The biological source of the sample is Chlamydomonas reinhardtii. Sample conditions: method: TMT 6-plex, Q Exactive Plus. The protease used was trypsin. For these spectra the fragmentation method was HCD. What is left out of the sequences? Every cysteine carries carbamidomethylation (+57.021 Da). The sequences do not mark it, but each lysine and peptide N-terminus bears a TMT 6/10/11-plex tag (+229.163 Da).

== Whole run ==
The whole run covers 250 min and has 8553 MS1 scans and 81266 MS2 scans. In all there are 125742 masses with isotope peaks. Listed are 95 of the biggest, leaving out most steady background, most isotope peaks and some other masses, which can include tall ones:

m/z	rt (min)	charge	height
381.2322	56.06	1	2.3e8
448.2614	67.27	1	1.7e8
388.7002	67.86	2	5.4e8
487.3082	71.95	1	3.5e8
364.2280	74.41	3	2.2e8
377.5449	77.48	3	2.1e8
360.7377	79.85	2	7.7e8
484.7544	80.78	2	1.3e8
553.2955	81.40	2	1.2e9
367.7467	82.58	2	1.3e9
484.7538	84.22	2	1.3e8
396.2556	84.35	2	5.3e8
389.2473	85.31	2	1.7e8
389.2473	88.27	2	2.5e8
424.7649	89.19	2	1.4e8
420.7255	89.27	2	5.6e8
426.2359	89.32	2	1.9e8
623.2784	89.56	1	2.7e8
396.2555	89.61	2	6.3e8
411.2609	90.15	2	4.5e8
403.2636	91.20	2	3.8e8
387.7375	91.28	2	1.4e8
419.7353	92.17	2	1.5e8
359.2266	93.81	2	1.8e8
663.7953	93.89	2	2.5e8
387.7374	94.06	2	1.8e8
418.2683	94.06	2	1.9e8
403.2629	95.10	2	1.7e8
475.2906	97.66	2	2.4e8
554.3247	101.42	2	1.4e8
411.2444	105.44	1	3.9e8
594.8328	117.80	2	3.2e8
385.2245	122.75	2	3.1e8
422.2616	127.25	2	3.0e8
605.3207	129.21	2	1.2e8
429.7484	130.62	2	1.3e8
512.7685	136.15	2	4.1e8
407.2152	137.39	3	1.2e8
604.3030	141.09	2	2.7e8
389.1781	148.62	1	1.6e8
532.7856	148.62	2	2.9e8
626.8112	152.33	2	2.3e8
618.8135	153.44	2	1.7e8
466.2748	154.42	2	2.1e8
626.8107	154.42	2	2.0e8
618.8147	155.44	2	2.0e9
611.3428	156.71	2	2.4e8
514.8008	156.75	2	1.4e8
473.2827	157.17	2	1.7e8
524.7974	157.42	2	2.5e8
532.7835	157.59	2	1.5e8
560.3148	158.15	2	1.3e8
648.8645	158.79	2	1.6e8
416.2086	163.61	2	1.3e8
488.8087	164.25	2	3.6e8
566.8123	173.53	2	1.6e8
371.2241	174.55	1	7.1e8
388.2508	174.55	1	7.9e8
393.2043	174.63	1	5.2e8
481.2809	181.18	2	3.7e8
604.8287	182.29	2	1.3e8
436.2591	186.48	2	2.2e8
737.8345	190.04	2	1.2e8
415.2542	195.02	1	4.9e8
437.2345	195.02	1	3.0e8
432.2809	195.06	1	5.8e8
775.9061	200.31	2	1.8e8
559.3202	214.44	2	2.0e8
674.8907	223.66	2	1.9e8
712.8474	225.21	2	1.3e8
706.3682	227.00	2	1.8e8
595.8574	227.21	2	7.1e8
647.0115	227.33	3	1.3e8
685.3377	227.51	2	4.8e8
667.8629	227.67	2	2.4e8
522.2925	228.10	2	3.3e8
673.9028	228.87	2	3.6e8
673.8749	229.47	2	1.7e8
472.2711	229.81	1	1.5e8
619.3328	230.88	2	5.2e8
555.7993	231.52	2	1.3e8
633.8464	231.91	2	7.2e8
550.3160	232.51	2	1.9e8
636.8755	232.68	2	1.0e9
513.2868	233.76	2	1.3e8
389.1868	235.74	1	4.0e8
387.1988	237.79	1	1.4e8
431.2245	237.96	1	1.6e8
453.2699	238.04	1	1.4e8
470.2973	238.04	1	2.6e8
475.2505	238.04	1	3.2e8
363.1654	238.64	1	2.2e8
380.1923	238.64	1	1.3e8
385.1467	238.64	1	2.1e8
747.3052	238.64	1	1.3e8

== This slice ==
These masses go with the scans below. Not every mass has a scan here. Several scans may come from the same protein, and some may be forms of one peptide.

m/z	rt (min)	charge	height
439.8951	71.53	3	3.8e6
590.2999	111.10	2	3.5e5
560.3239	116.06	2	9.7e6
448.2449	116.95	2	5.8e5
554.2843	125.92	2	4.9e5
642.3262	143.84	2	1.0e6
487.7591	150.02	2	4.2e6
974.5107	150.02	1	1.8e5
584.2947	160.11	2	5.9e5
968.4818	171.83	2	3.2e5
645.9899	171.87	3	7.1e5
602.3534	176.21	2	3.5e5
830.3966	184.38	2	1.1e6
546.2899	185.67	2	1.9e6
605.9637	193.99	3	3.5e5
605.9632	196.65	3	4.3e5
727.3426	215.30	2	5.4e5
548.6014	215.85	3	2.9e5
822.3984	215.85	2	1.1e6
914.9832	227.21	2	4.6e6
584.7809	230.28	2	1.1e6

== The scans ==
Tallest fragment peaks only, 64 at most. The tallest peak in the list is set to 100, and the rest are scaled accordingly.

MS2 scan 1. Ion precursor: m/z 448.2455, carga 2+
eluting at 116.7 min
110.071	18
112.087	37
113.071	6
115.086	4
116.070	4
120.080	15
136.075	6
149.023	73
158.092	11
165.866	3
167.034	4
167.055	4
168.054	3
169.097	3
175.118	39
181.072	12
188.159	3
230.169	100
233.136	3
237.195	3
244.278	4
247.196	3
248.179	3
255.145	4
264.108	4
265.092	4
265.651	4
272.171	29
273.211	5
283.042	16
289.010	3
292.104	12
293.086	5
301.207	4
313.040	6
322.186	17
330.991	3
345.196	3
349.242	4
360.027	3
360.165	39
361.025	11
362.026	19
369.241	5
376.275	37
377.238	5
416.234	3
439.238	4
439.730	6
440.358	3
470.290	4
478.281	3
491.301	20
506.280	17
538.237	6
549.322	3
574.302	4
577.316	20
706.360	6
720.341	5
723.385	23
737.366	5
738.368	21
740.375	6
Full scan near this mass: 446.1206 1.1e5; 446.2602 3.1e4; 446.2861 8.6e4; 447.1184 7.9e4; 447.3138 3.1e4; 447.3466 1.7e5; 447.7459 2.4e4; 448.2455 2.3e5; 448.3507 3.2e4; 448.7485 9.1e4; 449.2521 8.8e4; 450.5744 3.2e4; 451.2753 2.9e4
Top hit: no confident match

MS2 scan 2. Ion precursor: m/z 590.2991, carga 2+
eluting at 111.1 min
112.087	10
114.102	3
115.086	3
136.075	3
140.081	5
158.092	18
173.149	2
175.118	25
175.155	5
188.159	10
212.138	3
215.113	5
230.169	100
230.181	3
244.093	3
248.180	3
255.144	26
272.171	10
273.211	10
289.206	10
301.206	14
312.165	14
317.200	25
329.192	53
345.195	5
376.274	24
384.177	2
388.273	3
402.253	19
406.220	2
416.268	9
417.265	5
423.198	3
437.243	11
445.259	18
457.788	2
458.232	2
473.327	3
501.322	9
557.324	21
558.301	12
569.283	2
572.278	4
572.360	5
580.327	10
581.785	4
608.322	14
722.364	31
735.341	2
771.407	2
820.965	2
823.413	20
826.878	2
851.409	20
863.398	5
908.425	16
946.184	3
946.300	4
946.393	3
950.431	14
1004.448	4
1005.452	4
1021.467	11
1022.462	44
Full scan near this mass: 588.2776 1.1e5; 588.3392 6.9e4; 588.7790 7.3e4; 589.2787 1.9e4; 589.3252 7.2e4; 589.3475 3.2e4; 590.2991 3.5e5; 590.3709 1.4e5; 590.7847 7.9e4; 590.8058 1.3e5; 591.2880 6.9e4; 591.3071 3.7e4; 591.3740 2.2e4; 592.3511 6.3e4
Top hit: SQYNEGPR [almost certain]
Fragment ions:
112.087	10 imm. R-17
114.102	3 ?
115.086	3 ?
136.075	3 imm. Y
140.081	5 ?
158.092	18 y1-17
173.149	2 ?
175.118	25 y1
175.155	5 ?
188.159	10 ?
212.138	3 ?
215.113	5 ?
230.169	100 cleaved tag
230.181	3 ?
244.093	3 internal-NE
248.180	3 ?
255.144	26 y2-17
272.171	10 y2
273.211	10 ?
289.206	10 a1
301.206	14 ?
312.165	14 y3-17
317.200	25 b1
329.192	53 y3
345.195	5 ?
376.274	24 ?
384.177	2 ?
388.273	3 ?
402.253	19 ?
406.220	2 ?
416.268	9 ?
417.265	5 a2
423.198	3 y7-18^2
437.243	11 ?
445.259	18 b2
457.788	2 ?
458.232	2 y4
473.327	3 ?
501.322	9 ?
557.324	21 ?
558.301	12 ?
569.283	2 ?
572.278	4 y5
572.360	5 ?
580.327	10 a3
581.785	4 prec-17^2
608.322	14 b3
722.364	31 b4
735.341	2 y6
771.407	2 ?
820.965	2 ?
823.413	20 a5
826.878	2 ?
851.409	20 b5
863.398	5 y7
908.425	16 b6
946.184	3 ?
946.300	4 ?
946.393	3 ?
950.431	14 ?
1004.448	4 ?
1005.452	4 ?
1021.467	11 ?
1022.462	44 ?

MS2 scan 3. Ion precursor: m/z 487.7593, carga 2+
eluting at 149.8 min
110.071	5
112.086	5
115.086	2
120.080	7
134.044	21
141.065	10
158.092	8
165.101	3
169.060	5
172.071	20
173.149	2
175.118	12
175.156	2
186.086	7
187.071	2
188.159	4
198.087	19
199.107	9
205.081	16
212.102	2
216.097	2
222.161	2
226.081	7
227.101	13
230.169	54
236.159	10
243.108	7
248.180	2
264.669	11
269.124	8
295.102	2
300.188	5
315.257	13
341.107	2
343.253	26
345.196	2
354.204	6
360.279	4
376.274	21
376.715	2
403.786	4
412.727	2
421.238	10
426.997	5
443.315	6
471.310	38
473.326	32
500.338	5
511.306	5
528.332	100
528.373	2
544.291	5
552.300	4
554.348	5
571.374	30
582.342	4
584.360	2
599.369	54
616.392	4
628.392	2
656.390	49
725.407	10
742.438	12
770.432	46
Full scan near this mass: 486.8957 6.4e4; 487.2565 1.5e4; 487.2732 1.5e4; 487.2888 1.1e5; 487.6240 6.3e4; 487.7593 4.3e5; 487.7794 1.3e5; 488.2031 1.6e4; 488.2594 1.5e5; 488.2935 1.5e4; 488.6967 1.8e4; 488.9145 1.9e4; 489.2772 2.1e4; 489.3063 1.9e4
Top hit: LQGAGNAD [highly likely]
Fragment ions:
110.071	5 ?
112.086	5 ?
115.086	2 ?
120.080	7 ?
134.044	21 y1
141.065	10 ?
158.092	8 internal-QG-28
165.101	3 ?
169.060	5 ?
172.071	20 internal-GN
173.149	2 ?
175.118	12 ?
175.156	2 ?
186.086	7 internal-QG
187.071	2 y2-18
188.159	4 ?
198.087	19 ?
199.107	9 ?
205.081	16 y2
212.102	2 ?
216.097	2 ?
222.161	2 ?
226.081	7 ?
227.101	13 ?
230.169	54 cleaved tag
236.159	10 ?
243.108	7 internal-AGN
248.180	2 ?
264.669	11 ?
269.124	8 ?
295.102	2 ?
300.188	5 ?
315.257	13 a1
341.107	2 ?
343.253	26 b1
345.196	2 ?
354.204	6 ?
360.279	4 ?
376.274	21 ?
376.715	2 ?
403.786	4 ?
412.727	2 ?
421.238	10 ?
426.997	5 ?
443.315	6 a2
471.310	38 b2
473.326	32 ?
500.338	5 a3
511.306	5 b3-17
528.332	100 b3
528.373	2 ?
544.291	5 ?
552.300	4 ?
554.348	5 ?
571.374	30 a4
582.342	4 b4-17
584.360	2 ?
599.369	54 b4
616.392	4 ?
628.392	2 a5
656.390	49 b5
725.407	10 ?
742.438	12 a6
770.432	46 b6

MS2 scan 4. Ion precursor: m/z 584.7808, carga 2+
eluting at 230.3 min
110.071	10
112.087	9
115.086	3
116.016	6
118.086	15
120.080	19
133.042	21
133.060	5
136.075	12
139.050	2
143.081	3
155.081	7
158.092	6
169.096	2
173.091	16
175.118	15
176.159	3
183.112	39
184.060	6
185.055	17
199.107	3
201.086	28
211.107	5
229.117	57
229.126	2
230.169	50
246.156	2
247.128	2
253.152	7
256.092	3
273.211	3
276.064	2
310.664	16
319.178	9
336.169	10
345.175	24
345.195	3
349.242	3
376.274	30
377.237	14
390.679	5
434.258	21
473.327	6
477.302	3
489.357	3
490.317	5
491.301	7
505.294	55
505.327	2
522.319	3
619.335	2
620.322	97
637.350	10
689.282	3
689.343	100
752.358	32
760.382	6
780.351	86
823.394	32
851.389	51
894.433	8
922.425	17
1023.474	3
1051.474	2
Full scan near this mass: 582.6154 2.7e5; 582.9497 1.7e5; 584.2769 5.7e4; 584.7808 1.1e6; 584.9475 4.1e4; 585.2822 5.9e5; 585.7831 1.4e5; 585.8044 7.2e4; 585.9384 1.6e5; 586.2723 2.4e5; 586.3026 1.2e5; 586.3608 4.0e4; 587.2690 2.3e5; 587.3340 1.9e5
Top hit: FGADCAAEV [almost certain]
Fragment ions:
110.071	10 ?
112.087	9 ?
115.086	3 internal-AA-28
116.016	6 ?
118.086	15 y1
120.080	19 imm. F
133.042	21 imm. C(cam)
133.060	5 ?
136.075	12 ?
139.050	2 ?
143.081	3 internal-AA
155.081	7 ?
158.092	6 ?
169.096	2 ?
173.091	16 internal-AE-28
175.118	15 ?
176.159	3 ?
183.112	39 ?
184.060	6 ?
185.055	17 ?
199.107	3 ?
201.086	28 internal-AE
211.107	5 ?
229.117	57 y2-18
229.126	2 ?
230.169	50 cleaved tag
246.156	2 ?
247.128	2 y2
253.152	7 ?
256.092	3 ?
273.211	3 ?
276.064	2 internal-DC
310.664	16 ?
319.178	9 ?
336.169	10 ?
345.175	24 ?
345.195	3 ?
349.242	3 a1
376.274	30 ?
377.237	14 b1
390.679	5 ?
434.258	21 b2
473.327	6 ?
477.302	3 a3
489.357	3 ?
490.317	5 ?
491.301	7 ?
505.294	55 b3
505.327	2 ?
522.319	3 ?
619.335	2 ?
620.322	97 b4
637.350	10 ?
689.282	3 ?
689.343	100 ?
752.358	32 a5
760.382	6 ?
780.351	86 b5
823.394	32 a6
851.389	51 b6
894.433	8 a7
922.425	17 b7
1023.474	3 a8
1051.474	2 b8

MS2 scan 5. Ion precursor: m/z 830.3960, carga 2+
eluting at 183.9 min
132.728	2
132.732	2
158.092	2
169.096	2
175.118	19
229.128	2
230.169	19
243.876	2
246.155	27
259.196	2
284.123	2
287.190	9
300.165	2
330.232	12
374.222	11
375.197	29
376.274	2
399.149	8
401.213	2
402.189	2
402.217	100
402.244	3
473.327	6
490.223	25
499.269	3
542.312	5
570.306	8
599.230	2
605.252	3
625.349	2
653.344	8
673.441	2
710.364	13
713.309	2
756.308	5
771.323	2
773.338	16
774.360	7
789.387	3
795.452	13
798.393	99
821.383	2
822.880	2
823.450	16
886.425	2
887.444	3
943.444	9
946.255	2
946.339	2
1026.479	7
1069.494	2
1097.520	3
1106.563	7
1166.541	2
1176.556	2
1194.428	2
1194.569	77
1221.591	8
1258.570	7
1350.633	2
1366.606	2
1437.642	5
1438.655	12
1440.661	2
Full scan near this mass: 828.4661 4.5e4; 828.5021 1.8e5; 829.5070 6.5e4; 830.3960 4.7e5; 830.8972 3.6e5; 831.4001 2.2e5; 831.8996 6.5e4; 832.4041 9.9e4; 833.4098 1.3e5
Top hit: GDPAM[Oxidation]GLPADDEAR [almost certain]
Fragment ions:
132.728	2 ?
132.732	2 ?
158.092	2 y1-17
169.096	2 internal-PA
175.118	19 y1
229.128	2 y2-17
230.169	19 cleaved tag
243.876	2 ?
246.155	27 y2
259.196	2 a1
284.123	2 internal-DPA
287.190	9 b1
300.165	2 ?
330.232	12 ?
374.222	11 a2
375.197	29 y3
376.274	2 ?
399.149	8 internal-PADD
401.213	2 ?
402.189	2 ?
402.217	100 b2
402.244	3 ?
473.327	6 ?
490.223	25 y4
499.269	3 b3
542.312	5 a4
570.306	8 b4
599.230	2 internal-PADDEA
605.252	3 y5
625.349	2 ?
653.344	8 b5-64
673.441	2 ?
710.364	13 b6-64
713.309	2 ?
756.308	5 y7-17
771.323	2 ?
773.338	16 y7
774.360	7 b6
789.387	3 ?
795.452	13 ?
798.393	99 prec-64^2
821.383	2 prec-18^2
822.880	2 ?
823.450	16 b7-64
886.425	2 y8
887.444	3 b7
943.444	9 y9
946.255	2 ?
946.339	2 ?
1026.479	7 y10-64
1069.494	2 ?
1097.520	3 y11-64
1106.563	7 b10-64
1166.541	2 ?
1176.556	2 ?
1194.428	2 ?
1194.569	77 y12-64
1221.591	8 b11-64
1258.570	7 y12
1350.633	2 b12-64
1366.606	2 ?
1437.642	5 ?
1438.655	12 ?
1440.661	2 ?

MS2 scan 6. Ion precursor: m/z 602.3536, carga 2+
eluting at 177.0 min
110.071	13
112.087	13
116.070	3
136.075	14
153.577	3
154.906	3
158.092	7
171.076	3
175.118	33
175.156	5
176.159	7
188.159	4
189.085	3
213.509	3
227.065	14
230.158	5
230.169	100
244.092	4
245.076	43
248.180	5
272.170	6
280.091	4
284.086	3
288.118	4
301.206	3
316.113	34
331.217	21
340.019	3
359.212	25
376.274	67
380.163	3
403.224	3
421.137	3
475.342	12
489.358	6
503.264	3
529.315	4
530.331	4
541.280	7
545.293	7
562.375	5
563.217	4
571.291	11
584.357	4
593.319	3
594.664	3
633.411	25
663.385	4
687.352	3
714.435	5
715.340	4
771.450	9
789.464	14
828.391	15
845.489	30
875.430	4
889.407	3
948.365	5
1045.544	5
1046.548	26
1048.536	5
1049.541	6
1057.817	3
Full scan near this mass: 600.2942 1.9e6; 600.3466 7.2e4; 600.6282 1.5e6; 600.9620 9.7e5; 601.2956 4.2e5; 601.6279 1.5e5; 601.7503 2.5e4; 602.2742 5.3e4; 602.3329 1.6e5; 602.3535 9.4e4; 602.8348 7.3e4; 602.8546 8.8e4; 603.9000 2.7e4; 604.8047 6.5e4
Top hit: no confident match

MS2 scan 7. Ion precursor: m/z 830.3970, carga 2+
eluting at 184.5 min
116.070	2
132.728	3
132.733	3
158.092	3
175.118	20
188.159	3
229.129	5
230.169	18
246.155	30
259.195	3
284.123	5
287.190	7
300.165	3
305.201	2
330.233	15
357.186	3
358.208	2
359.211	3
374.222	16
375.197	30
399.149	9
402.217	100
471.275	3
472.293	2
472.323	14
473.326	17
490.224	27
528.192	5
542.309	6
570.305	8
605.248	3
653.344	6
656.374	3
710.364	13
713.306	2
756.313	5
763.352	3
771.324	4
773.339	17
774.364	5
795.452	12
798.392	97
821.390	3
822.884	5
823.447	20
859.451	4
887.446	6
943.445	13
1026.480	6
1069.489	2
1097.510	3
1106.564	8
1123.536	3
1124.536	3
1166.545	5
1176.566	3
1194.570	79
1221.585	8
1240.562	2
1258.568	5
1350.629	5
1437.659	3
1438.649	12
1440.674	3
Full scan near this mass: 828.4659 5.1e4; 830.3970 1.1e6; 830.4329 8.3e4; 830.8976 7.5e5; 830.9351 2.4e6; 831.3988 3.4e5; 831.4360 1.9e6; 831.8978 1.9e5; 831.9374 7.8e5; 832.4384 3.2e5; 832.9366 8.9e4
The same precursor as scan 5. Recurring here: that scan's y1, y2, y3, y4, y5, y7, y9 and y12.
Top hit: GDPAM[Oxidation]GLPADDEAR [almost certain]
Fragment ions:
116.070	2 ?
132.728	3 ?
132.733	3 ?
158.092	3 y1-17
175.118	20 y1
188.159	3 ?
229.129	5 y2-17
230.169	18 cleaved tag
246.155	30 y2
259.195	3 a1
284.123	5 internal-DPA
287.190	7 b1
300.165	3 ?
305.201	2 ?
330.233	15 ?
357.186	3 y3-18
358.208	2 ?
359.211	3 ?
374.222	16 a2
375.197	30 y3
399.149	9 internal-PADD
402.217	100 b2
471.275	3 a3
472.293	2 ?
472.323	14 ?
473.326	17 ?
490.224	27 y4
528.192	5 internal-PADDE
542.309	6 a4
570.305	8 b4
605.248	3 y5
653.344	6 b5-64
656.374	3 ?
710.364	13 b6-64
713.306	2 ?
756.313	5 y7-17
763.352	3 ?
771.324	4 ?
773.339	17 y7
774.364	5 b6
795.452	12 ?
798.392	97 prec-64^2
821.390	3 prec-18^2
822.884	5 ?
823.447	20 b7-64
859.451	4 a7
887.446	6 b7
943.445	13 y9
1026.480	6 y10-64
1069.489	2 ?
1097.510	3 ?
1106.564	8 b10-64
1123.536	3 ?
1124.536	3 ?
1166.545	5 ?
1176.566	3 ?
1194.570	79 y12-64
1221.585	8 b11-64
1240.562	2 y12-18
1258.568	5 y12
1350.629	5 b12-64
1437.659	3 ?
1438.649	12 ?
1440.674	3 ?

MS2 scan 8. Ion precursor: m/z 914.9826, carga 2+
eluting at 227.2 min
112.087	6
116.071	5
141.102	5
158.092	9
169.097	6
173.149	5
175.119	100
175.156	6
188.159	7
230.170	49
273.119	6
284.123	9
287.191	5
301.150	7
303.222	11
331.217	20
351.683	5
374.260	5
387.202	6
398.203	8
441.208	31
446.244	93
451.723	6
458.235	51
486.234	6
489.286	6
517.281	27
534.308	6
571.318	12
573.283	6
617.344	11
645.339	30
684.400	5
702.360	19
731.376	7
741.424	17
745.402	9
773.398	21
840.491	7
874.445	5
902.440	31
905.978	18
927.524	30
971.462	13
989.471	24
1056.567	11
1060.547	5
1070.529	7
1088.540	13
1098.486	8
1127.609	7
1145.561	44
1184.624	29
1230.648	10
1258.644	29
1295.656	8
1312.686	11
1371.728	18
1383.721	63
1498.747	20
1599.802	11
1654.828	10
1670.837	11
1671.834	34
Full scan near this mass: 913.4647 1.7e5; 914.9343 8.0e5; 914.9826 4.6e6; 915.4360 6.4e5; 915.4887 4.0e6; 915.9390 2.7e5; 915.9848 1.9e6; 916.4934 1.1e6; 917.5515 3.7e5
Top hit: TDAQGAESVGLLPADR [almost certain]
Fragment ions:
112.087	6 imm. R-17
116.071	5 ?
141.102	5 internal-PA-28
158.092	9 y1-17
169.097	6 internal-PA
173.149	5 ?
175.119	100 y1
175.156	6 ?
188.159	7 ?
230.170	49 cleaved tag
273.119	6 y2-17
284.123	9 internal-PAD
287.191	5 ?
301.150	7 ?
303.222	11 a1
331.217	20 b1
351.683	5 ?
374.260	5 ?
387.202	6 ?
398.203	8 ?
441.208	31 y4-17
446.244	93 b2
451.723	6 ?
458.235	51 y4
486.234	6 ?
489.286	6 a3
517.281	27 b3
534.308	6 ?
571.318	12 y5
573.283	6 ?
617.344	11 a4
645.339	30 b4
684.400	5 y6
702.360	19 b5
731.376	7 ?
741.424	17 y7
745.402	9 a6
773.398	21 b6
840.491	7 y8
874.445	5 a7
902.440	31 b7
905.978	18 prec-18^2
927.524	30 y9
971.462	13 b8-18
989.471	24 b8
1056.567	11 y10
1060.547	5 a9
1070.529	7 b9-18
1088.540	13 b9
1098.486	8 ?
1127.609	7 y11
1145.561	44 b10
1184.624	29 y12
1230.648	10 a11
1258.644	29 b11
1295.656	8 y13-17
1312.686	11 y13
1371.728	18 b12
1383.721	63 y14
1498.747	20 y15
1599.802	11 ?
1654.828	10 ?
1670.837	11 ?
1671.834	34 ?

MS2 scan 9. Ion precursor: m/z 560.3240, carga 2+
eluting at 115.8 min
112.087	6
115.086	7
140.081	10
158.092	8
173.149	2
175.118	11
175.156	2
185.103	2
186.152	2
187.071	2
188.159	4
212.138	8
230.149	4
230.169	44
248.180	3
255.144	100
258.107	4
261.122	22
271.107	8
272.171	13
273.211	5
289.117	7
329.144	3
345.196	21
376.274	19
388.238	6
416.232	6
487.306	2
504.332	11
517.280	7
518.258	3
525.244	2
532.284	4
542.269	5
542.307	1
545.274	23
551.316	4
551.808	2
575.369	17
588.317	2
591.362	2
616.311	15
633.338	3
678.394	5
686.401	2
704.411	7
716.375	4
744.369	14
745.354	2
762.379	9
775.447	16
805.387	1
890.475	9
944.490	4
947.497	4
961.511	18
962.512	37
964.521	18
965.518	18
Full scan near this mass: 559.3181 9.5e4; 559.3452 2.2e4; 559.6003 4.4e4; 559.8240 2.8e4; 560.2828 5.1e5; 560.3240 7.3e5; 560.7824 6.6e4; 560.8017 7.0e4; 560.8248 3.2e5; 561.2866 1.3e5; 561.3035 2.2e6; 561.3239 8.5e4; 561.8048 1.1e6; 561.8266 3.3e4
Top hit: EGEAGAK [less likely]
Fragment ions:
112.087	6 ?
115.086	7 ?
140.081	10 ?
158.092	8 ?
173.149	2 ?
175.118	11 ?
175.156	2 ?
185.103	2 ?
186.152	2 ?
187.071	2 ?
188.159	4 ?
212.138	8 ?
230.149	4 ?
230.169	44 cleaved tag
248.180	3 ?
255.144	100 ?
258.107	4 internal-GEA
261.122	22 ?
271.107	8 ?
272.171	13 ?
273.211	5 ?
289.117	7 ?
329.144	3 internal-EAGA
345.196	21 ?
376.274	19 y1
388.238	6 a2
416.232	6 b2
487.306	2 y3-17
504.332	11 y3
517.280	7 a3
518.258	3 ?
525.244	2 ?
532.284	4 ?
542.269	5 ?
542.307	1 ?
545.274	23 b3
551.316	4 prec-18^2
551.808	2 prec-17^2
575.369	17 y4
588.317	2 a4
591.362	2 ?
616.311	15 b4
633.338	3 ?
678.394	5 ?
686.401	2 y5-18
704.411	7 y5
716.375	4 a6
744.369	14 b6
745.354	2 ?
762.379	9 ?
775.447	16 ?
805.387	1 ?
890.475	9 ?
944.490	4 ?
947.497	4 ?
961.511	18 ?
962.512	37 ?
964.521	18 ?
965.518	18 ?

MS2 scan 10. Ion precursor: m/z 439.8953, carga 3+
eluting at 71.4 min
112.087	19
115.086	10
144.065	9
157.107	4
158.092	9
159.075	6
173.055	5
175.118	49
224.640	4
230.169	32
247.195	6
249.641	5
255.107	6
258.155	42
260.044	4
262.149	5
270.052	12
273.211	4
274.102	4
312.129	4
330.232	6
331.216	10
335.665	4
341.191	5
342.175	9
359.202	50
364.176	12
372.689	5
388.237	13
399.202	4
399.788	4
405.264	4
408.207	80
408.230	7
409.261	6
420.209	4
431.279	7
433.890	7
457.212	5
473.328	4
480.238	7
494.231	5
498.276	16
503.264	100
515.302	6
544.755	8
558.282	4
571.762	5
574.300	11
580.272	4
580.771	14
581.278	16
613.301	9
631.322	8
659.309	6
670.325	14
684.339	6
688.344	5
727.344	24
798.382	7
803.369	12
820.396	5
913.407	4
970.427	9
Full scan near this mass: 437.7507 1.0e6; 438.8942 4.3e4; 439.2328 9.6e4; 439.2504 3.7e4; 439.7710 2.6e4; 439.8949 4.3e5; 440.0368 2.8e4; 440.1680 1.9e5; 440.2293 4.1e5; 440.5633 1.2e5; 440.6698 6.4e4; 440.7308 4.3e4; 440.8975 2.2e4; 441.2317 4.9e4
Top hit: Q[Deamidated]GSAGGAAAGGAGR [less likely]
Fragment ions:
112.087	19 imm. R-17
115.086	10 ?
144.065	9 ?
157.107	4 y1-18
158.092	9 y1-17
159.075	6 internal-SA
173.055	5 ?
175.118	49 y1
224.640	4 ?
230.169	32 cleaved tag
247.195	6 ?
249.641	5 ?
255.107	6 ?
258.155	42 ?
260.044	4 ?
262.149	5 ?
270.052	12 ?
273.211	4 ?
274.102	4 ?
312.129	4 ?
330.232	6 ?
331.216	10 a1
335.665	4 y9-17^2
341.191	5 ?
342.175	9 ?
359.202	50 ?
364.176	12 y10-17^2
372.689	5 y10^2
388.237	13 a2
399.202	4 b2-17
399.788	4 ?
405.264	4 ?
408.207	80 y11^2
408.230	7 ?
409.261	6 ?
420.209	4 ?
431.279	7 ?
433.890	7 prec-18^3
457.212	5 ?
473.328	4 ?
480.238	7 y13^2
494.231	5 ?
498.276	16 ?
503.264	100 b3
515.302	6 ?
544.755	8 ?
558.282	4 ?
571.762	5 ?
574.300	11 b4
580.272	4 ?
580.771	14 ?
581.278	16 ?
613.301	9 y8-17
631.322	8 b5
659.309	6 ?
670.325	14 ?
684.339	6 ?
688.344	5 b6
727.344	24 y10-17
798.382	7 y11-17
803.369	12 ?
820.396	5 ?
913.407	4 ?
970.427	9 ?

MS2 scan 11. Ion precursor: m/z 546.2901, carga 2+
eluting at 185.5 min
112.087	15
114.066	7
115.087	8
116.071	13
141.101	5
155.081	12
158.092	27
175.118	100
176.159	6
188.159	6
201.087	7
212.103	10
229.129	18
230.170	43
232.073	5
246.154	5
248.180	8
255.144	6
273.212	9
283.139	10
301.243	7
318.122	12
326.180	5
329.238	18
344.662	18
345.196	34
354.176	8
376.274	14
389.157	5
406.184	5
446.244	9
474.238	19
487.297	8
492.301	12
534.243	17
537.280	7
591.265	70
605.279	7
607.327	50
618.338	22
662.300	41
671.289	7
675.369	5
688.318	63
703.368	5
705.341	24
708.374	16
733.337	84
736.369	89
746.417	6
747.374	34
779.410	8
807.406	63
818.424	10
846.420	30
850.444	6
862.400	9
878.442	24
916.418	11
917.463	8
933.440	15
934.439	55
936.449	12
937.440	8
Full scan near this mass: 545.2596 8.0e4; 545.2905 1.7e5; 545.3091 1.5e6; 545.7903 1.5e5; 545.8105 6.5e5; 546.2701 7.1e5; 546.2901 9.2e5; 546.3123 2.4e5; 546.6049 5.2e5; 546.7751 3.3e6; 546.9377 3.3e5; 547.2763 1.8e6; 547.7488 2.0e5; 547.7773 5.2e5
Top hit: DEMGALAR [almost certain]
Fragment ions:
112.087	15 imm. R-17
114.066	7 ?
115.087	8 ?
116.071	13 ?
141.101	5 ?
155.081	12 ?
158.092	27 y1-17
175.118	100 y1
176.159	6 ?
188.159	6 ?
201.087	7 ?
212.103	10 ?
229.129	18 y2-17
230.170	43 cleaved tag
232.073	5 ?
246.154	5 y2
248.180	8 ?
255.144	6 ?
273.212	9 ?
283.139	10 ?
301.243	7 ?
318.122	12 ?
326.180	5 ?
329.238	18 ?
344.662	18 ?
345.196	34 b1
354.176	8 ?
376.274	14 ?
389.157	5 ?
406.184	5 ?
446.244	9 a2
474.238	19 b2
487.297	8 y5
492.301	12 ?
534.243	17 ?
537.280	7 prec-18^2
591.265	70 ?
605.279	7 b3
607.327	50 ?
618.338	22 y6
662.300	41 b4
671.289	7 ?
675.369	5 ?
688.318	63 ?
703.368	5 ?
705.341	24 a5
708.374	16 ?
733.337	84 b5
736.369	89 ?
746.417	6 ?
747.374	34 y7
779.410	8 ?
807.406	63 ?
818.424	10 a6
846.420	30 b6
850.444	6 ?
862.400	9 ?
878.442	24 ?
916.418	11 ?
917.463	8 b7
933.440	15 ?
934.439	55 ?
936.449	12 ?
937.440	8 ?

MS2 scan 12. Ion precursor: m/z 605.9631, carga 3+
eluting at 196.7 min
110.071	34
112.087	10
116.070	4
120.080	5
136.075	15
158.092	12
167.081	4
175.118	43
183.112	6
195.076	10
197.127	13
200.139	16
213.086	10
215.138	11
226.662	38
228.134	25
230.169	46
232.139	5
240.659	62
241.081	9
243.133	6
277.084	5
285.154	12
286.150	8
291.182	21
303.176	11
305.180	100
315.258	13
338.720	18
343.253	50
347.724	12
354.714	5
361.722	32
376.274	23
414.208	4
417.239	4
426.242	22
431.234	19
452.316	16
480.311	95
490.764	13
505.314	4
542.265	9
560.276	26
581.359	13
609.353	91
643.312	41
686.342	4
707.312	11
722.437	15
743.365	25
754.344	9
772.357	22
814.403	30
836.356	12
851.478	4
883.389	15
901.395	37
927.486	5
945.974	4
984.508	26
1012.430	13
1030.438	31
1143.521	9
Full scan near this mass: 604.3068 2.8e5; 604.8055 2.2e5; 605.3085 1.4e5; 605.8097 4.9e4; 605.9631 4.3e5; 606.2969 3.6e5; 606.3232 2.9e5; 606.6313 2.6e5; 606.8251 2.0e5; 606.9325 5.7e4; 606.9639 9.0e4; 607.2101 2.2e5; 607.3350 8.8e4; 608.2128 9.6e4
Top hit: LHELEEEM[Oxidation]EQQR [almost certain]
Fragment ions:
110.071	34 imm. H
112.087	10 imm. R-17
116.070	4 ?
120.080	5 ?
136.075	15 ?
158.092	12 y1-17
167.081	4 ?
175.118	43 y1
183.112	6 ?
195.076	10 ?
197.127	13 ?
200.139	16 ?
213.086	10 ?
215.138	11 internal-EL-28
226.662	38 ?
228.134	25 ?
230.169	46 cleaved tag
232.139	5 ?
240.659	62 b2^2
241.081	9 ?
243.133	6 internal-EL
277.084	5 internal-EM[Oxidation]
285.154	12 ?
286.150	8 y2-17
291.182	21 ?
303.176	11 y2
305.180	100 b3^2
315.258	13 a1
338.720	18 ?
343.253	50 b1
347.724	12 ?
354.714	5 ?
361.722	32 b4^2
376.274	23 ?
414.208	4 y3-17
417.239	4 b5-18^2
426.242	22 b5^2
431.234	19 y3
452.316	16 a2
480.311	95 b2
490.764	13 b6^2
505.314	4 ?
542.265	9 y4-18
560.276	26 y4
581.359	13 a3
609.353	91 b3
643.312	41 y5-64
686.342	4 ?
707.312	11 y5
722.437	15 b4
743.365	25 ?
754.344	9 ?
772.357	22 y6-64
814.403	30 ?
836.356	12 y6
851.478	4 b5
883.389	15 ?
901.395	37 y7-64
927.486	5 ?
945.974	4 ?
984.508	26 ?
1012.430	13 ?
1030.438	31 y8-64
1143.521	9 y9-64

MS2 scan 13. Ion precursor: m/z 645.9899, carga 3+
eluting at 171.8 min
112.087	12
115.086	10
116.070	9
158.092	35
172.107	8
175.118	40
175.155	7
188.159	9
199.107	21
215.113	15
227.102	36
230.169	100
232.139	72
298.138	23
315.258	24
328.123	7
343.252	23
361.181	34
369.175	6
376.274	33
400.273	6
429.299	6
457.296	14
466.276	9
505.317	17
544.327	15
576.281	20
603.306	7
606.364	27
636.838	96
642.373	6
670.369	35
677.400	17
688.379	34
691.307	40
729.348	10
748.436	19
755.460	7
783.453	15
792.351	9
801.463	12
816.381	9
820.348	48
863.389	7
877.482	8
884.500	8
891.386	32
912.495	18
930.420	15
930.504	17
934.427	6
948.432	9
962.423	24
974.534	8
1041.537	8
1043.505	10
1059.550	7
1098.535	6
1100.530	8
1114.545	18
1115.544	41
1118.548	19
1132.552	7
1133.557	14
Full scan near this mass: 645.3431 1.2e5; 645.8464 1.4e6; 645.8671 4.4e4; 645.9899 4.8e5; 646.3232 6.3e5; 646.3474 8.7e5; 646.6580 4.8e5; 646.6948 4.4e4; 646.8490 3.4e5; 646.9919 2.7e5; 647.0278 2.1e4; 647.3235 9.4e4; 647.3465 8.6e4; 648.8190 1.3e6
Top hit: SSGDDEAAPEAATEK [almost certain]
Fragment ions:
112.087	12 ?
115.086	10 ?
116.070	9 ?
158.092	35 ?
172.107	8 ?
175.118	40 ?
175.155	7 ?
188.159	9 ?
199.107	21 ?
215.113	15 ?
227.102	36 ?
230.169	100 cleaved tag
232.139	72 ?
298.138	23 internal-APE
315.258	24 ?
328.123	7 ?
343.252	23 ?
361.181	34 ?
369.175	6 internal-EAAP
376.274	33 y1
400.273	6 ?
429.299	6 ?
457.296	14 ?
466.276	9 ?
505.317	17 y2
544.327	15 ?
576.281	20 b4
603.306	7 ?
606.364	27 y3
636.838	96 ?
642.373	6 ?
670.369	35 ?
677.400	17 y4
688.379	34 ?
691.307	40 b5
729.348	10 y12-18^2
748.436	19 y5
755.460	7 ?
783.453	15 ?
792.351	9 a6
801.463	12 ?
816.381	9 ?
820.348	48 b6
863.389	7 a7
877.482	8 y6
884.500	8 ?
891.386	32 b7
912.495	18 ?
930.420	15 ?
930.504	17 ?
934.427	6 a8
948.432	9 ?
962.423	24 b8
974.534	8 y7
1041.537	8 ?
1043.505	10 ?
1059.550	7 ?
1098.535	6 ?
1100.530	8 ?
1114.545	18 ?
1115.544	41 ?
1118.548	19 ?
1132.552	7 ?
1133.557	14 ?

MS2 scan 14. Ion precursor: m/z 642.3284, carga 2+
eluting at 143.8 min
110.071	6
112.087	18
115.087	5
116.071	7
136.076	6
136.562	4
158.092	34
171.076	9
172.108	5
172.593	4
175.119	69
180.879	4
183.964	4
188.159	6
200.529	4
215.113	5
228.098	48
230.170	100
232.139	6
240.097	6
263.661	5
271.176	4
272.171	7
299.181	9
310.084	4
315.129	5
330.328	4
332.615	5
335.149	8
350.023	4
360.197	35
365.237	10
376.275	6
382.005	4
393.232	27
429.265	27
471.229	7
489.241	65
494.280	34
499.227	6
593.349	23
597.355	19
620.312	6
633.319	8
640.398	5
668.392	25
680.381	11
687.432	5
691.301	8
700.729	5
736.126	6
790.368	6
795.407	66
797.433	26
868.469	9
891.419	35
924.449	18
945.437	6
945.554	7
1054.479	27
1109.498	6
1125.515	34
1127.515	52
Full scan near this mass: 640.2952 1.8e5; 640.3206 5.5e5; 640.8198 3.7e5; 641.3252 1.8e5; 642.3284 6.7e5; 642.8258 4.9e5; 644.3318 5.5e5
Top hit: YTVSDEQGR [almost certain]
Fragment ions:
110.071	6 ?
112.087	18 imm. R-17
115.087	5 ?
116.071	7 ?
136.076	6 imm. Y
136.562	4 ?
158.092	34 y1-17
171.076	9 ?
172.108	5 ?
172.593	4 ?
175.119	69 y1
180.879	4 ?
183.964	4 ?
188.159	6 ?
200.529	4 ?
215.113	5 y2-17
228.098	48 ?
230.170	100 cleaved tag
232.139	6 y2
240.097	6 ?
263.661	5 ?
271.176	4 ?
272.171	7 ?
299.181	9 ?
310.084	4 ?
315.129	5 internal-EQG
330.328	4 ?
332.615	5 ?
335.149	8 ?
350.023	4 ?
360.197	35 y3
365.237	10 a1
376.275	6 ?
382.005	4 ?
393.232	27 b1
429.265	27 ?
471.229	7 y4-18
489.241	65 y4
494.280	34 b2
499.227	6 ?
593.349	23 b3
597.355	19 ?
620.312	6 ?
633.319	8 prec-18^2
640.398	5 ?
668.392	25 ?
680.381	11 b4
687.432	5 ?
691.301	8 y6
700.729	5 ?
736.126	6 ?
790.368	6 y7
795.407	66 b5
797.433	26 ?
868.469	9 ?
891.419	35 y8
924.449	18 b6
945.437	6 ?
945.554	7 ?
1054.479	27 ?
1109.498	6 ?
1125.515	34 ?
1127.515	52 ?

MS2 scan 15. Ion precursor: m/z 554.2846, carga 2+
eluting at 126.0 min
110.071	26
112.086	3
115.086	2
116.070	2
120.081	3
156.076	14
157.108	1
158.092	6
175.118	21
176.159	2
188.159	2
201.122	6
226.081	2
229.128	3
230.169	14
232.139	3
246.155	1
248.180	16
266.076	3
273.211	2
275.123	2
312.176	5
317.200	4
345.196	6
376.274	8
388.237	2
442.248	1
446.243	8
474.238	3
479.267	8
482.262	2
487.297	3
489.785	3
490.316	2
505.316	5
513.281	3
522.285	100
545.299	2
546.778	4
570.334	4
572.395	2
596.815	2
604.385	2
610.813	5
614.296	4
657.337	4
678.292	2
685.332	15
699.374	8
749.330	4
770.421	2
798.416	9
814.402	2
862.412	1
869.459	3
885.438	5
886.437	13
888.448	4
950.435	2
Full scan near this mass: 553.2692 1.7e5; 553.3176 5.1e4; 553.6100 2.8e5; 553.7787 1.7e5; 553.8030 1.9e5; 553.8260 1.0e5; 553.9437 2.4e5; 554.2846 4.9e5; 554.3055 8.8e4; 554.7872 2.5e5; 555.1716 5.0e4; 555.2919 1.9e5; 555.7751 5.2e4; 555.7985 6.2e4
Relative to scan 11, the neutral mass is about 15.99 Da heavier. Recurring here: that scan's b1, b2, y1, y2 and y5. Moved by the same mass: that scan's b4 to 678.29, b5 to 749.33, b6 to 862.41.
Top hit: DEM[Oxidation]GALAR [almost certain]
Fragment ions:
110.071	26 ?
112.086	3 imm. R-17
115.086	2 ?
116.070	2 ?
120.081	3 ?
156.076	14 ?
157.108	1 y1-18
158.092	6 y1-17
175.118	21 y1
176.159	2 ?
188.159	2 ?
201.122	6 ?
226.081	2 ?
229.128	3 y2-17
230.169	14 cleaved tag
232.139	3 ?
246.155	1 y2
248.180	16 ?
266.076	3 ?
273.211	2 ?
275.123	2 ?
312.176	5 ?
317.200	4 a1
345.196	6 b1
376.274	8 ?
388.237	2 ?
442.248	1 ?
446.243	8 a2
474.238	3 b2
479.267	8 ?
482.262	2 ?
487.297	3 y5
489.785	3 ?
490.316	2 ?
505.316	5 ?
513.281	3 ?
522.285	100 prec-64^2
545.299	2 ?
546.778	4 ?
570.334	4 y6-64
572.395	2 ?
596.815	2 ?
604.385	2 ?
610.813	5 ?
614.296	4 b4-64
657.337	4 ?
678.292	2 b4
685.332	15 b5-64
699.374	8 y7-64
749.330	4 b5
770.421	2 ?
798.416	9 b6-64
814.402	2 ?
862.412	1 b6
869.459	3 ?
885.438	5 ?
886.437	13 ?
888.448	4 ?
950.435	2 ?

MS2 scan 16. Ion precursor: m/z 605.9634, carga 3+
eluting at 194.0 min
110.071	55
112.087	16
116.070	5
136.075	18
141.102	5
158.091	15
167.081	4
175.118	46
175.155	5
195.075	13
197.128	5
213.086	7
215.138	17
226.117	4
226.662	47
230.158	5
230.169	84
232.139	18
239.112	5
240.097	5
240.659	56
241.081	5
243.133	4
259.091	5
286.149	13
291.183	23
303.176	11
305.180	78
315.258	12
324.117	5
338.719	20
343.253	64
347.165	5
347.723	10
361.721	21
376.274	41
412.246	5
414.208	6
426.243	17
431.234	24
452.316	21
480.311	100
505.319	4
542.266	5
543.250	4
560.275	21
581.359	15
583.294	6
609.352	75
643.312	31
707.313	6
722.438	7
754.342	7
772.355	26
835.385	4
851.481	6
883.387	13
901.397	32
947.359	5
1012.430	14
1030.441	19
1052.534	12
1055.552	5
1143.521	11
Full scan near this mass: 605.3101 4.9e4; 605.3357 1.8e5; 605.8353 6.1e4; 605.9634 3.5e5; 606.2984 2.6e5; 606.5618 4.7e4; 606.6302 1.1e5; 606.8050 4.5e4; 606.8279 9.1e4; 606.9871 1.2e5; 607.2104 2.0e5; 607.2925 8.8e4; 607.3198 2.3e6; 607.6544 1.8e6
The same precursor as scan 12, but 3 min earlier. The peaks in common include that scan's b4^2, b5, b5^2, y1, y2, y3, y4 and y5.
Top hit: LHELEEEM[Oxidation]EQQR [almost certain]
Fragment ions:
110.071	55 imm. H
112.087	16 imm. R-17
116.070	5 ?
136.075	18 ?
141.102	5 ?
158.091	15 y1-17
167.081	4 ?
175.118	46 y1
175.155	5 ?
195.075	13 ?
197.128	5 ?
213.086	7 ?
215.138	17 internal-EL-28
226.117	4 ?
226.662	47 ?
230.158	5 ?
230.169	84 cleaved tag
232.139	18 ?
239.112	5 ?
240.097	5 ?
240.659	56 b2^2
241.081	5 internal-EE-18
243.133	4 internal-EL
259.091	5 internal-EE
286.149	13 y2-17
291.183	23 ?
303.176	11 y2
305.180	78 b3^2
315.258	12 a1
324.117	5 ?
338.719	20 ?
343.253	64 b1
347.165	5 ?
347.723	10 ?
361.721	21 b4^2
376.274	41 ?
412.246	5 ?
414.208	6 y3-17
426.243	17 b5^2
431.234	24 y3
452.316	21 a2
480.311	100 b2
505.319	4 ?
542.266	5 y4-18
543.250	4 y4-17
560.275	21 y4
581.359	15 a3
583.294	6 ?
609.352	75 b3
643.312	31 y5-64
707.313	6 y5
722.438	7 b4
754.342	7 ?
772.355	26 y6-64
835.385	4 ?
851.481	6 b5
883.387	13 ?
901.397	32 y7-64
947.359	5 ?
1012.430	14 ?
1030.441	19 y8-64
1052.534	12 ?
1055.552	5 ?
1143.521	11 y9-64

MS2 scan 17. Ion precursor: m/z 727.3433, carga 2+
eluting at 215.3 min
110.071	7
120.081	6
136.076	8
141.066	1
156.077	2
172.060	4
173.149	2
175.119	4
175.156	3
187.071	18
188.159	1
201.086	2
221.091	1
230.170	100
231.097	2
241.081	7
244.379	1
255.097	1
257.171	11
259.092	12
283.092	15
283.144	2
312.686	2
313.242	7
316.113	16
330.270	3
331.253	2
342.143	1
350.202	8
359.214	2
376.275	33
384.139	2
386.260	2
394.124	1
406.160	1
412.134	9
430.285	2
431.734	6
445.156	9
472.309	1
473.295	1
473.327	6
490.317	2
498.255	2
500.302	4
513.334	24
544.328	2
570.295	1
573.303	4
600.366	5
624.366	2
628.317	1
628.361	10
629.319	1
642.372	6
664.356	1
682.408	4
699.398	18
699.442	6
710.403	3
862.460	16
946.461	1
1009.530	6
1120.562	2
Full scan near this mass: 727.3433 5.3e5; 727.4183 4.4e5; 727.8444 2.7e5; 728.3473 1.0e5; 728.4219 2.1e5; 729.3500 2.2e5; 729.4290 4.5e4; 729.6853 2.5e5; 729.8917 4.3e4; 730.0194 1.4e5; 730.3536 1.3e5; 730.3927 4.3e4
Top hit: no reliable match

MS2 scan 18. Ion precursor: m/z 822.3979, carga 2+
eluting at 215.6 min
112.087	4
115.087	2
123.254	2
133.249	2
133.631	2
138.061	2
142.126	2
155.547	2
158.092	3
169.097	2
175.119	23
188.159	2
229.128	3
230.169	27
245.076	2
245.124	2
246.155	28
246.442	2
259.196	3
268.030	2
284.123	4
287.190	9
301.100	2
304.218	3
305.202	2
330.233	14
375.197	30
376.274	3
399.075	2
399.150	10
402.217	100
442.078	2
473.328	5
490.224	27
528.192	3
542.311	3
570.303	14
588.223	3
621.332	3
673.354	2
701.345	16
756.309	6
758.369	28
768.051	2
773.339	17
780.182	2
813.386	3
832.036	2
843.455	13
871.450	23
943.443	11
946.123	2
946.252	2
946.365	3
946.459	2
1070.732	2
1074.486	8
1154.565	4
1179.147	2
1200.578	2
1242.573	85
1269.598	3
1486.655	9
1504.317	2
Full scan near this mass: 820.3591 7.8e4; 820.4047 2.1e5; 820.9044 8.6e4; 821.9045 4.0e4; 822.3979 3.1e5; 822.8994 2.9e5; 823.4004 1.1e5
Compared with scan 5, the neutral mass is about 16.00 Da lighter. Recurring here: that scan's b2, b4, y1, y2, y3, y4, y7 and y9. Moved by the same mass: that scan's b6 to 758.37, b7 to 871.45, y12 to 1242.57.
Top hit: GDPAMGLPADDEAR [almost certain]
Fragment ions:
112.087	4 imm. R-17
115.087	2 ?
123.254	2 ?
133.249	2 ?
133.631	2 ?
138.061	2 ?
142.126	2 ?
155.547	2 ?
158.092	3 y1-17
169.097	2 internal-PA
175.119	23 y1
188.159	2 ?
229.128	3 y2-17
230.169	27 cleaved tag
245.076	2 internal-DE
245.124	2 ?
246.155	28 y2
246.442	2 ?
259.196	3 a1
268.030	2 ?
284.123	4 internal-DPA
287.190	9 b1
301.100	2 ?
304.218	3 ?
305.202	2 ?
330.233	14 ?
375.197	30 y3
376.274	3 ?
399.075	2 ?
399.150	10 internal-PADD
402.217	100 b2
442.078	2 ?
473.328	5 ?
490.224	27 y4
528.192	3 internal-PADDE
542.311	3 a4
570.303	14 b4
588.223	3 y5-17
621.332	3 ?
673.354	2 a5
701.345	16 b5
756.309	6 y7-17
758.369	28 b6
768.051	2 ?
773.339	17 y7
780.182	2 ?
813.386	3 prec-18^2
832.036	2 ?
843.455	13 a7
871.450	23 b7
943.443	11 y9
946.123	2 ?
946.252	2 ?
946.365	3 ?
946.459	2 ?
1070.732	2 ?
1074.486	8 y10
1154.565	4 b10
1179.147	2 ?
1200.578	2 ?
1242.573	85 y12
1269.598	3 b11
1486.655	9 ?
1504.317	2 ?

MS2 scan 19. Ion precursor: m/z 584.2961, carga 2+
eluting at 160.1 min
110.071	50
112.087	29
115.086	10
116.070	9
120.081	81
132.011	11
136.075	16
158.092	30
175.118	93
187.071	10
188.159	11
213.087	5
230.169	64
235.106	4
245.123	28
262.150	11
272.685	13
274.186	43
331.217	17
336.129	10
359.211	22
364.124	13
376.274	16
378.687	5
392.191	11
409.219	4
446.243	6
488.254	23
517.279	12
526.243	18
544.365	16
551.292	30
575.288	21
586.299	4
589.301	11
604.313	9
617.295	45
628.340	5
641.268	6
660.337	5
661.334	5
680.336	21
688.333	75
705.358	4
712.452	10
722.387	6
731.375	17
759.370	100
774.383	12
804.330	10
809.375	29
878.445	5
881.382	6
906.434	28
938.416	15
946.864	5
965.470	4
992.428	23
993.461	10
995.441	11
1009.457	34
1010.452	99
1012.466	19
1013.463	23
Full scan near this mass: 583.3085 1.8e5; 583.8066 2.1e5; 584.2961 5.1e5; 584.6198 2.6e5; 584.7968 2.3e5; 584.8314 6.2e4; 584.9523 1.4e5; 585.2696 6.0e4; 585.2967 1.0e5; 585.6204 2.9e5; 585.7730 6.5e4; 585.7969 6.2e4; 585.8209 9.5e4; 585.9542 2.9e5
Top hit: EEEAAFSR [almost certain]
Fragment ions:
110.071	50 ?
112.087	29 imm. R-17
115.086	10 ?
116.070	9 ?
120.081	81 imm. F
132.011	11 ?
136.075	16 ?
158.092	30 y1-17
175.118	93 y1
187.071	10 ?
188.159	11 ?
213.087	5 ?
230.169	64 cleaved tag
235.106	4 internal-FS
245.123	28 y2-17
262.150	11 y2
272.685	13 ?
274.186	43 ?
331.217	17 a1
336.129	10 ?
359.211	22 b1
364.124	13 ?
376.274	16 ?
378.687	5 ?
392.191	11 y3-17
409.219	4 y3
446.243	6 ?
488.254	23 b2
517.279	12 ?
526.243	18 ?
544.365	16 ?
551.292	30 y5
575.288	21 prec-18^2
586.299	4 ?
589.301	11 a3
604.313	9 ?
617.295	45 b3
628.340	5 ?
641.268	6 ?
660.337	5 a4
661.334	5 ?
680.336	21 y6
688.333	75 b4
705.358	4 ?
712.452	10 ?
722.387	6 ?
731.375	17 a5
759.370	100 b5
774.383	12 ?
804.330	10 ?
809.375	29 y7
878.445	5 a6
881.382	6 ?
906.434	28 b6
938.416	15 ?
946.864	5 ?
965.470	4 a7
992.428	23 ?
993.461	10 b7
995.441	11 ?
1009.457	34 ?
1010.452	99 ?
1012.466	19 ?
1013.463	23 ?

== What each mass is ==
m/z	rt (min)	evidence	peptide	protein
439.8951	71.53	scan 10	Q[Deamidated]GSAGGAAAGGAGR (only a guess)	Polycystin cation channel PKD1/PKD2 domain-containing protein (A0A2K3CZJ6), if the peptide is right
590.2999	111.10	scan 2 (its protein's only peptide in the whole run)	SQYNEGPR	60S ribosomal protein L7a (A0A2K3D4Q4) (rests on one peptide)
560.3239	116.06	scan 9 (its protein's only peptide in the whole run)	EGEAGAK (only a guess)	PHD-type domain-containing protein (A0A2K3DHZ0), if the peptide is right (rests on one peptide)
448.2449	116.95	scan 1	unknown	-
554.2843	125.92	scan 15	DEM[Oxidation]GALAR	Alanine--tRNA ligase (A0A2K3E3Y9)
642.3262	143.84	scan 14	YTVSDEQGR	Polycystin cation channel PKD1/PKD2 domain-containing protein (A0A2K3CZJ6)
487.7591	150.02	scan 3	LQGAGNAD	Uncharacterized protein (A0A2K3CNV7)
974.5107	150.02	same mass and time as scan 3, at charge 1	LQGAGNAD	Uncharacterized protein (A0A2K3CNV7)
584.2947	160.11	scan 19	EEEAAFSR	Alanine--tRNA ligase (A0A2K3E3Y9)
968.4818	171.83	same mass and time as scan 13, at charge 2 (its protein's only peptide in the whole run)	SSGDDEAAPEAATEK	Uncharacterized protein (A8HX77) (rests on one peptide)
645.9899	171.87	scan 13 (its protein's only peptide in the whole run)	SSGDDEAAPEAATEK	Uncharacterized protein (A8HX77) (rests on one peptide)
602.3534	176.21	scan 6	unknown	-
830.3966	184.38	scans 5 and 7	GDPAM[Oxidation]GLPADDEAR	Alanine--tRNA ligase (A0A2K3E3Y9)
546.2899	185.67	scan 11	DEMGALAR	Alanine--tRNA ligase (A0A2K3E3Y9)
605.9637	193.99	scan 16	LHELEEEM[Oxidation]EQQR	Uncharacterized protein (A0A2K3CNV7)
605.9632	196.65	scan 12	LHELEEEM[Oxidation]EQQR	Uncharacterized protein (A0A2K3CNV7)
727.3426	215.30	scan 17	unknown	-
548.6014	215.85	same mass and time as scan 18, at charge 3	GDPAMGLPADDEAR	Alanine--tRNA ligase (A0A2K3E3Y9)
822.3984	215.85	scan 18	GDPAMGLPADDEAR	Alanine--tRNA ligase (A0A2K3E3Y9)
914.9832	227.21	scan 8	TDAQGAESVGLLPADR	Uncharacterized protein (A0A2K3CNV7)
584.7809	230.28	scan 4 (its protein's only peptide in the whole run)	FGADCAAEV	tRNA nucleotidyltransferase/poly(A) polymerase RNA and SrmB- binding domain-containing protein (A0A2K3CQM4) (rests on one peptide)

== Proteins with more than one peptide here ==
- Scans 3, 8, 12 and 16: 3 peptides of Uncharacterized protein (CHLRE_17g700200v5, A0A2K3CNV7). These scans cover residues 120-131, 373-388 and 532-539 of its 539 residues.
- Scans 5, 7, 11, 15, 18 and 19: 3 peptides of Alanine--tRNA ligase (CHLRE_02g143200v5, A0A2K3E3Y9). These scans cover residues 357-370, 593-600 and 1017-1024 of its 1164 residues.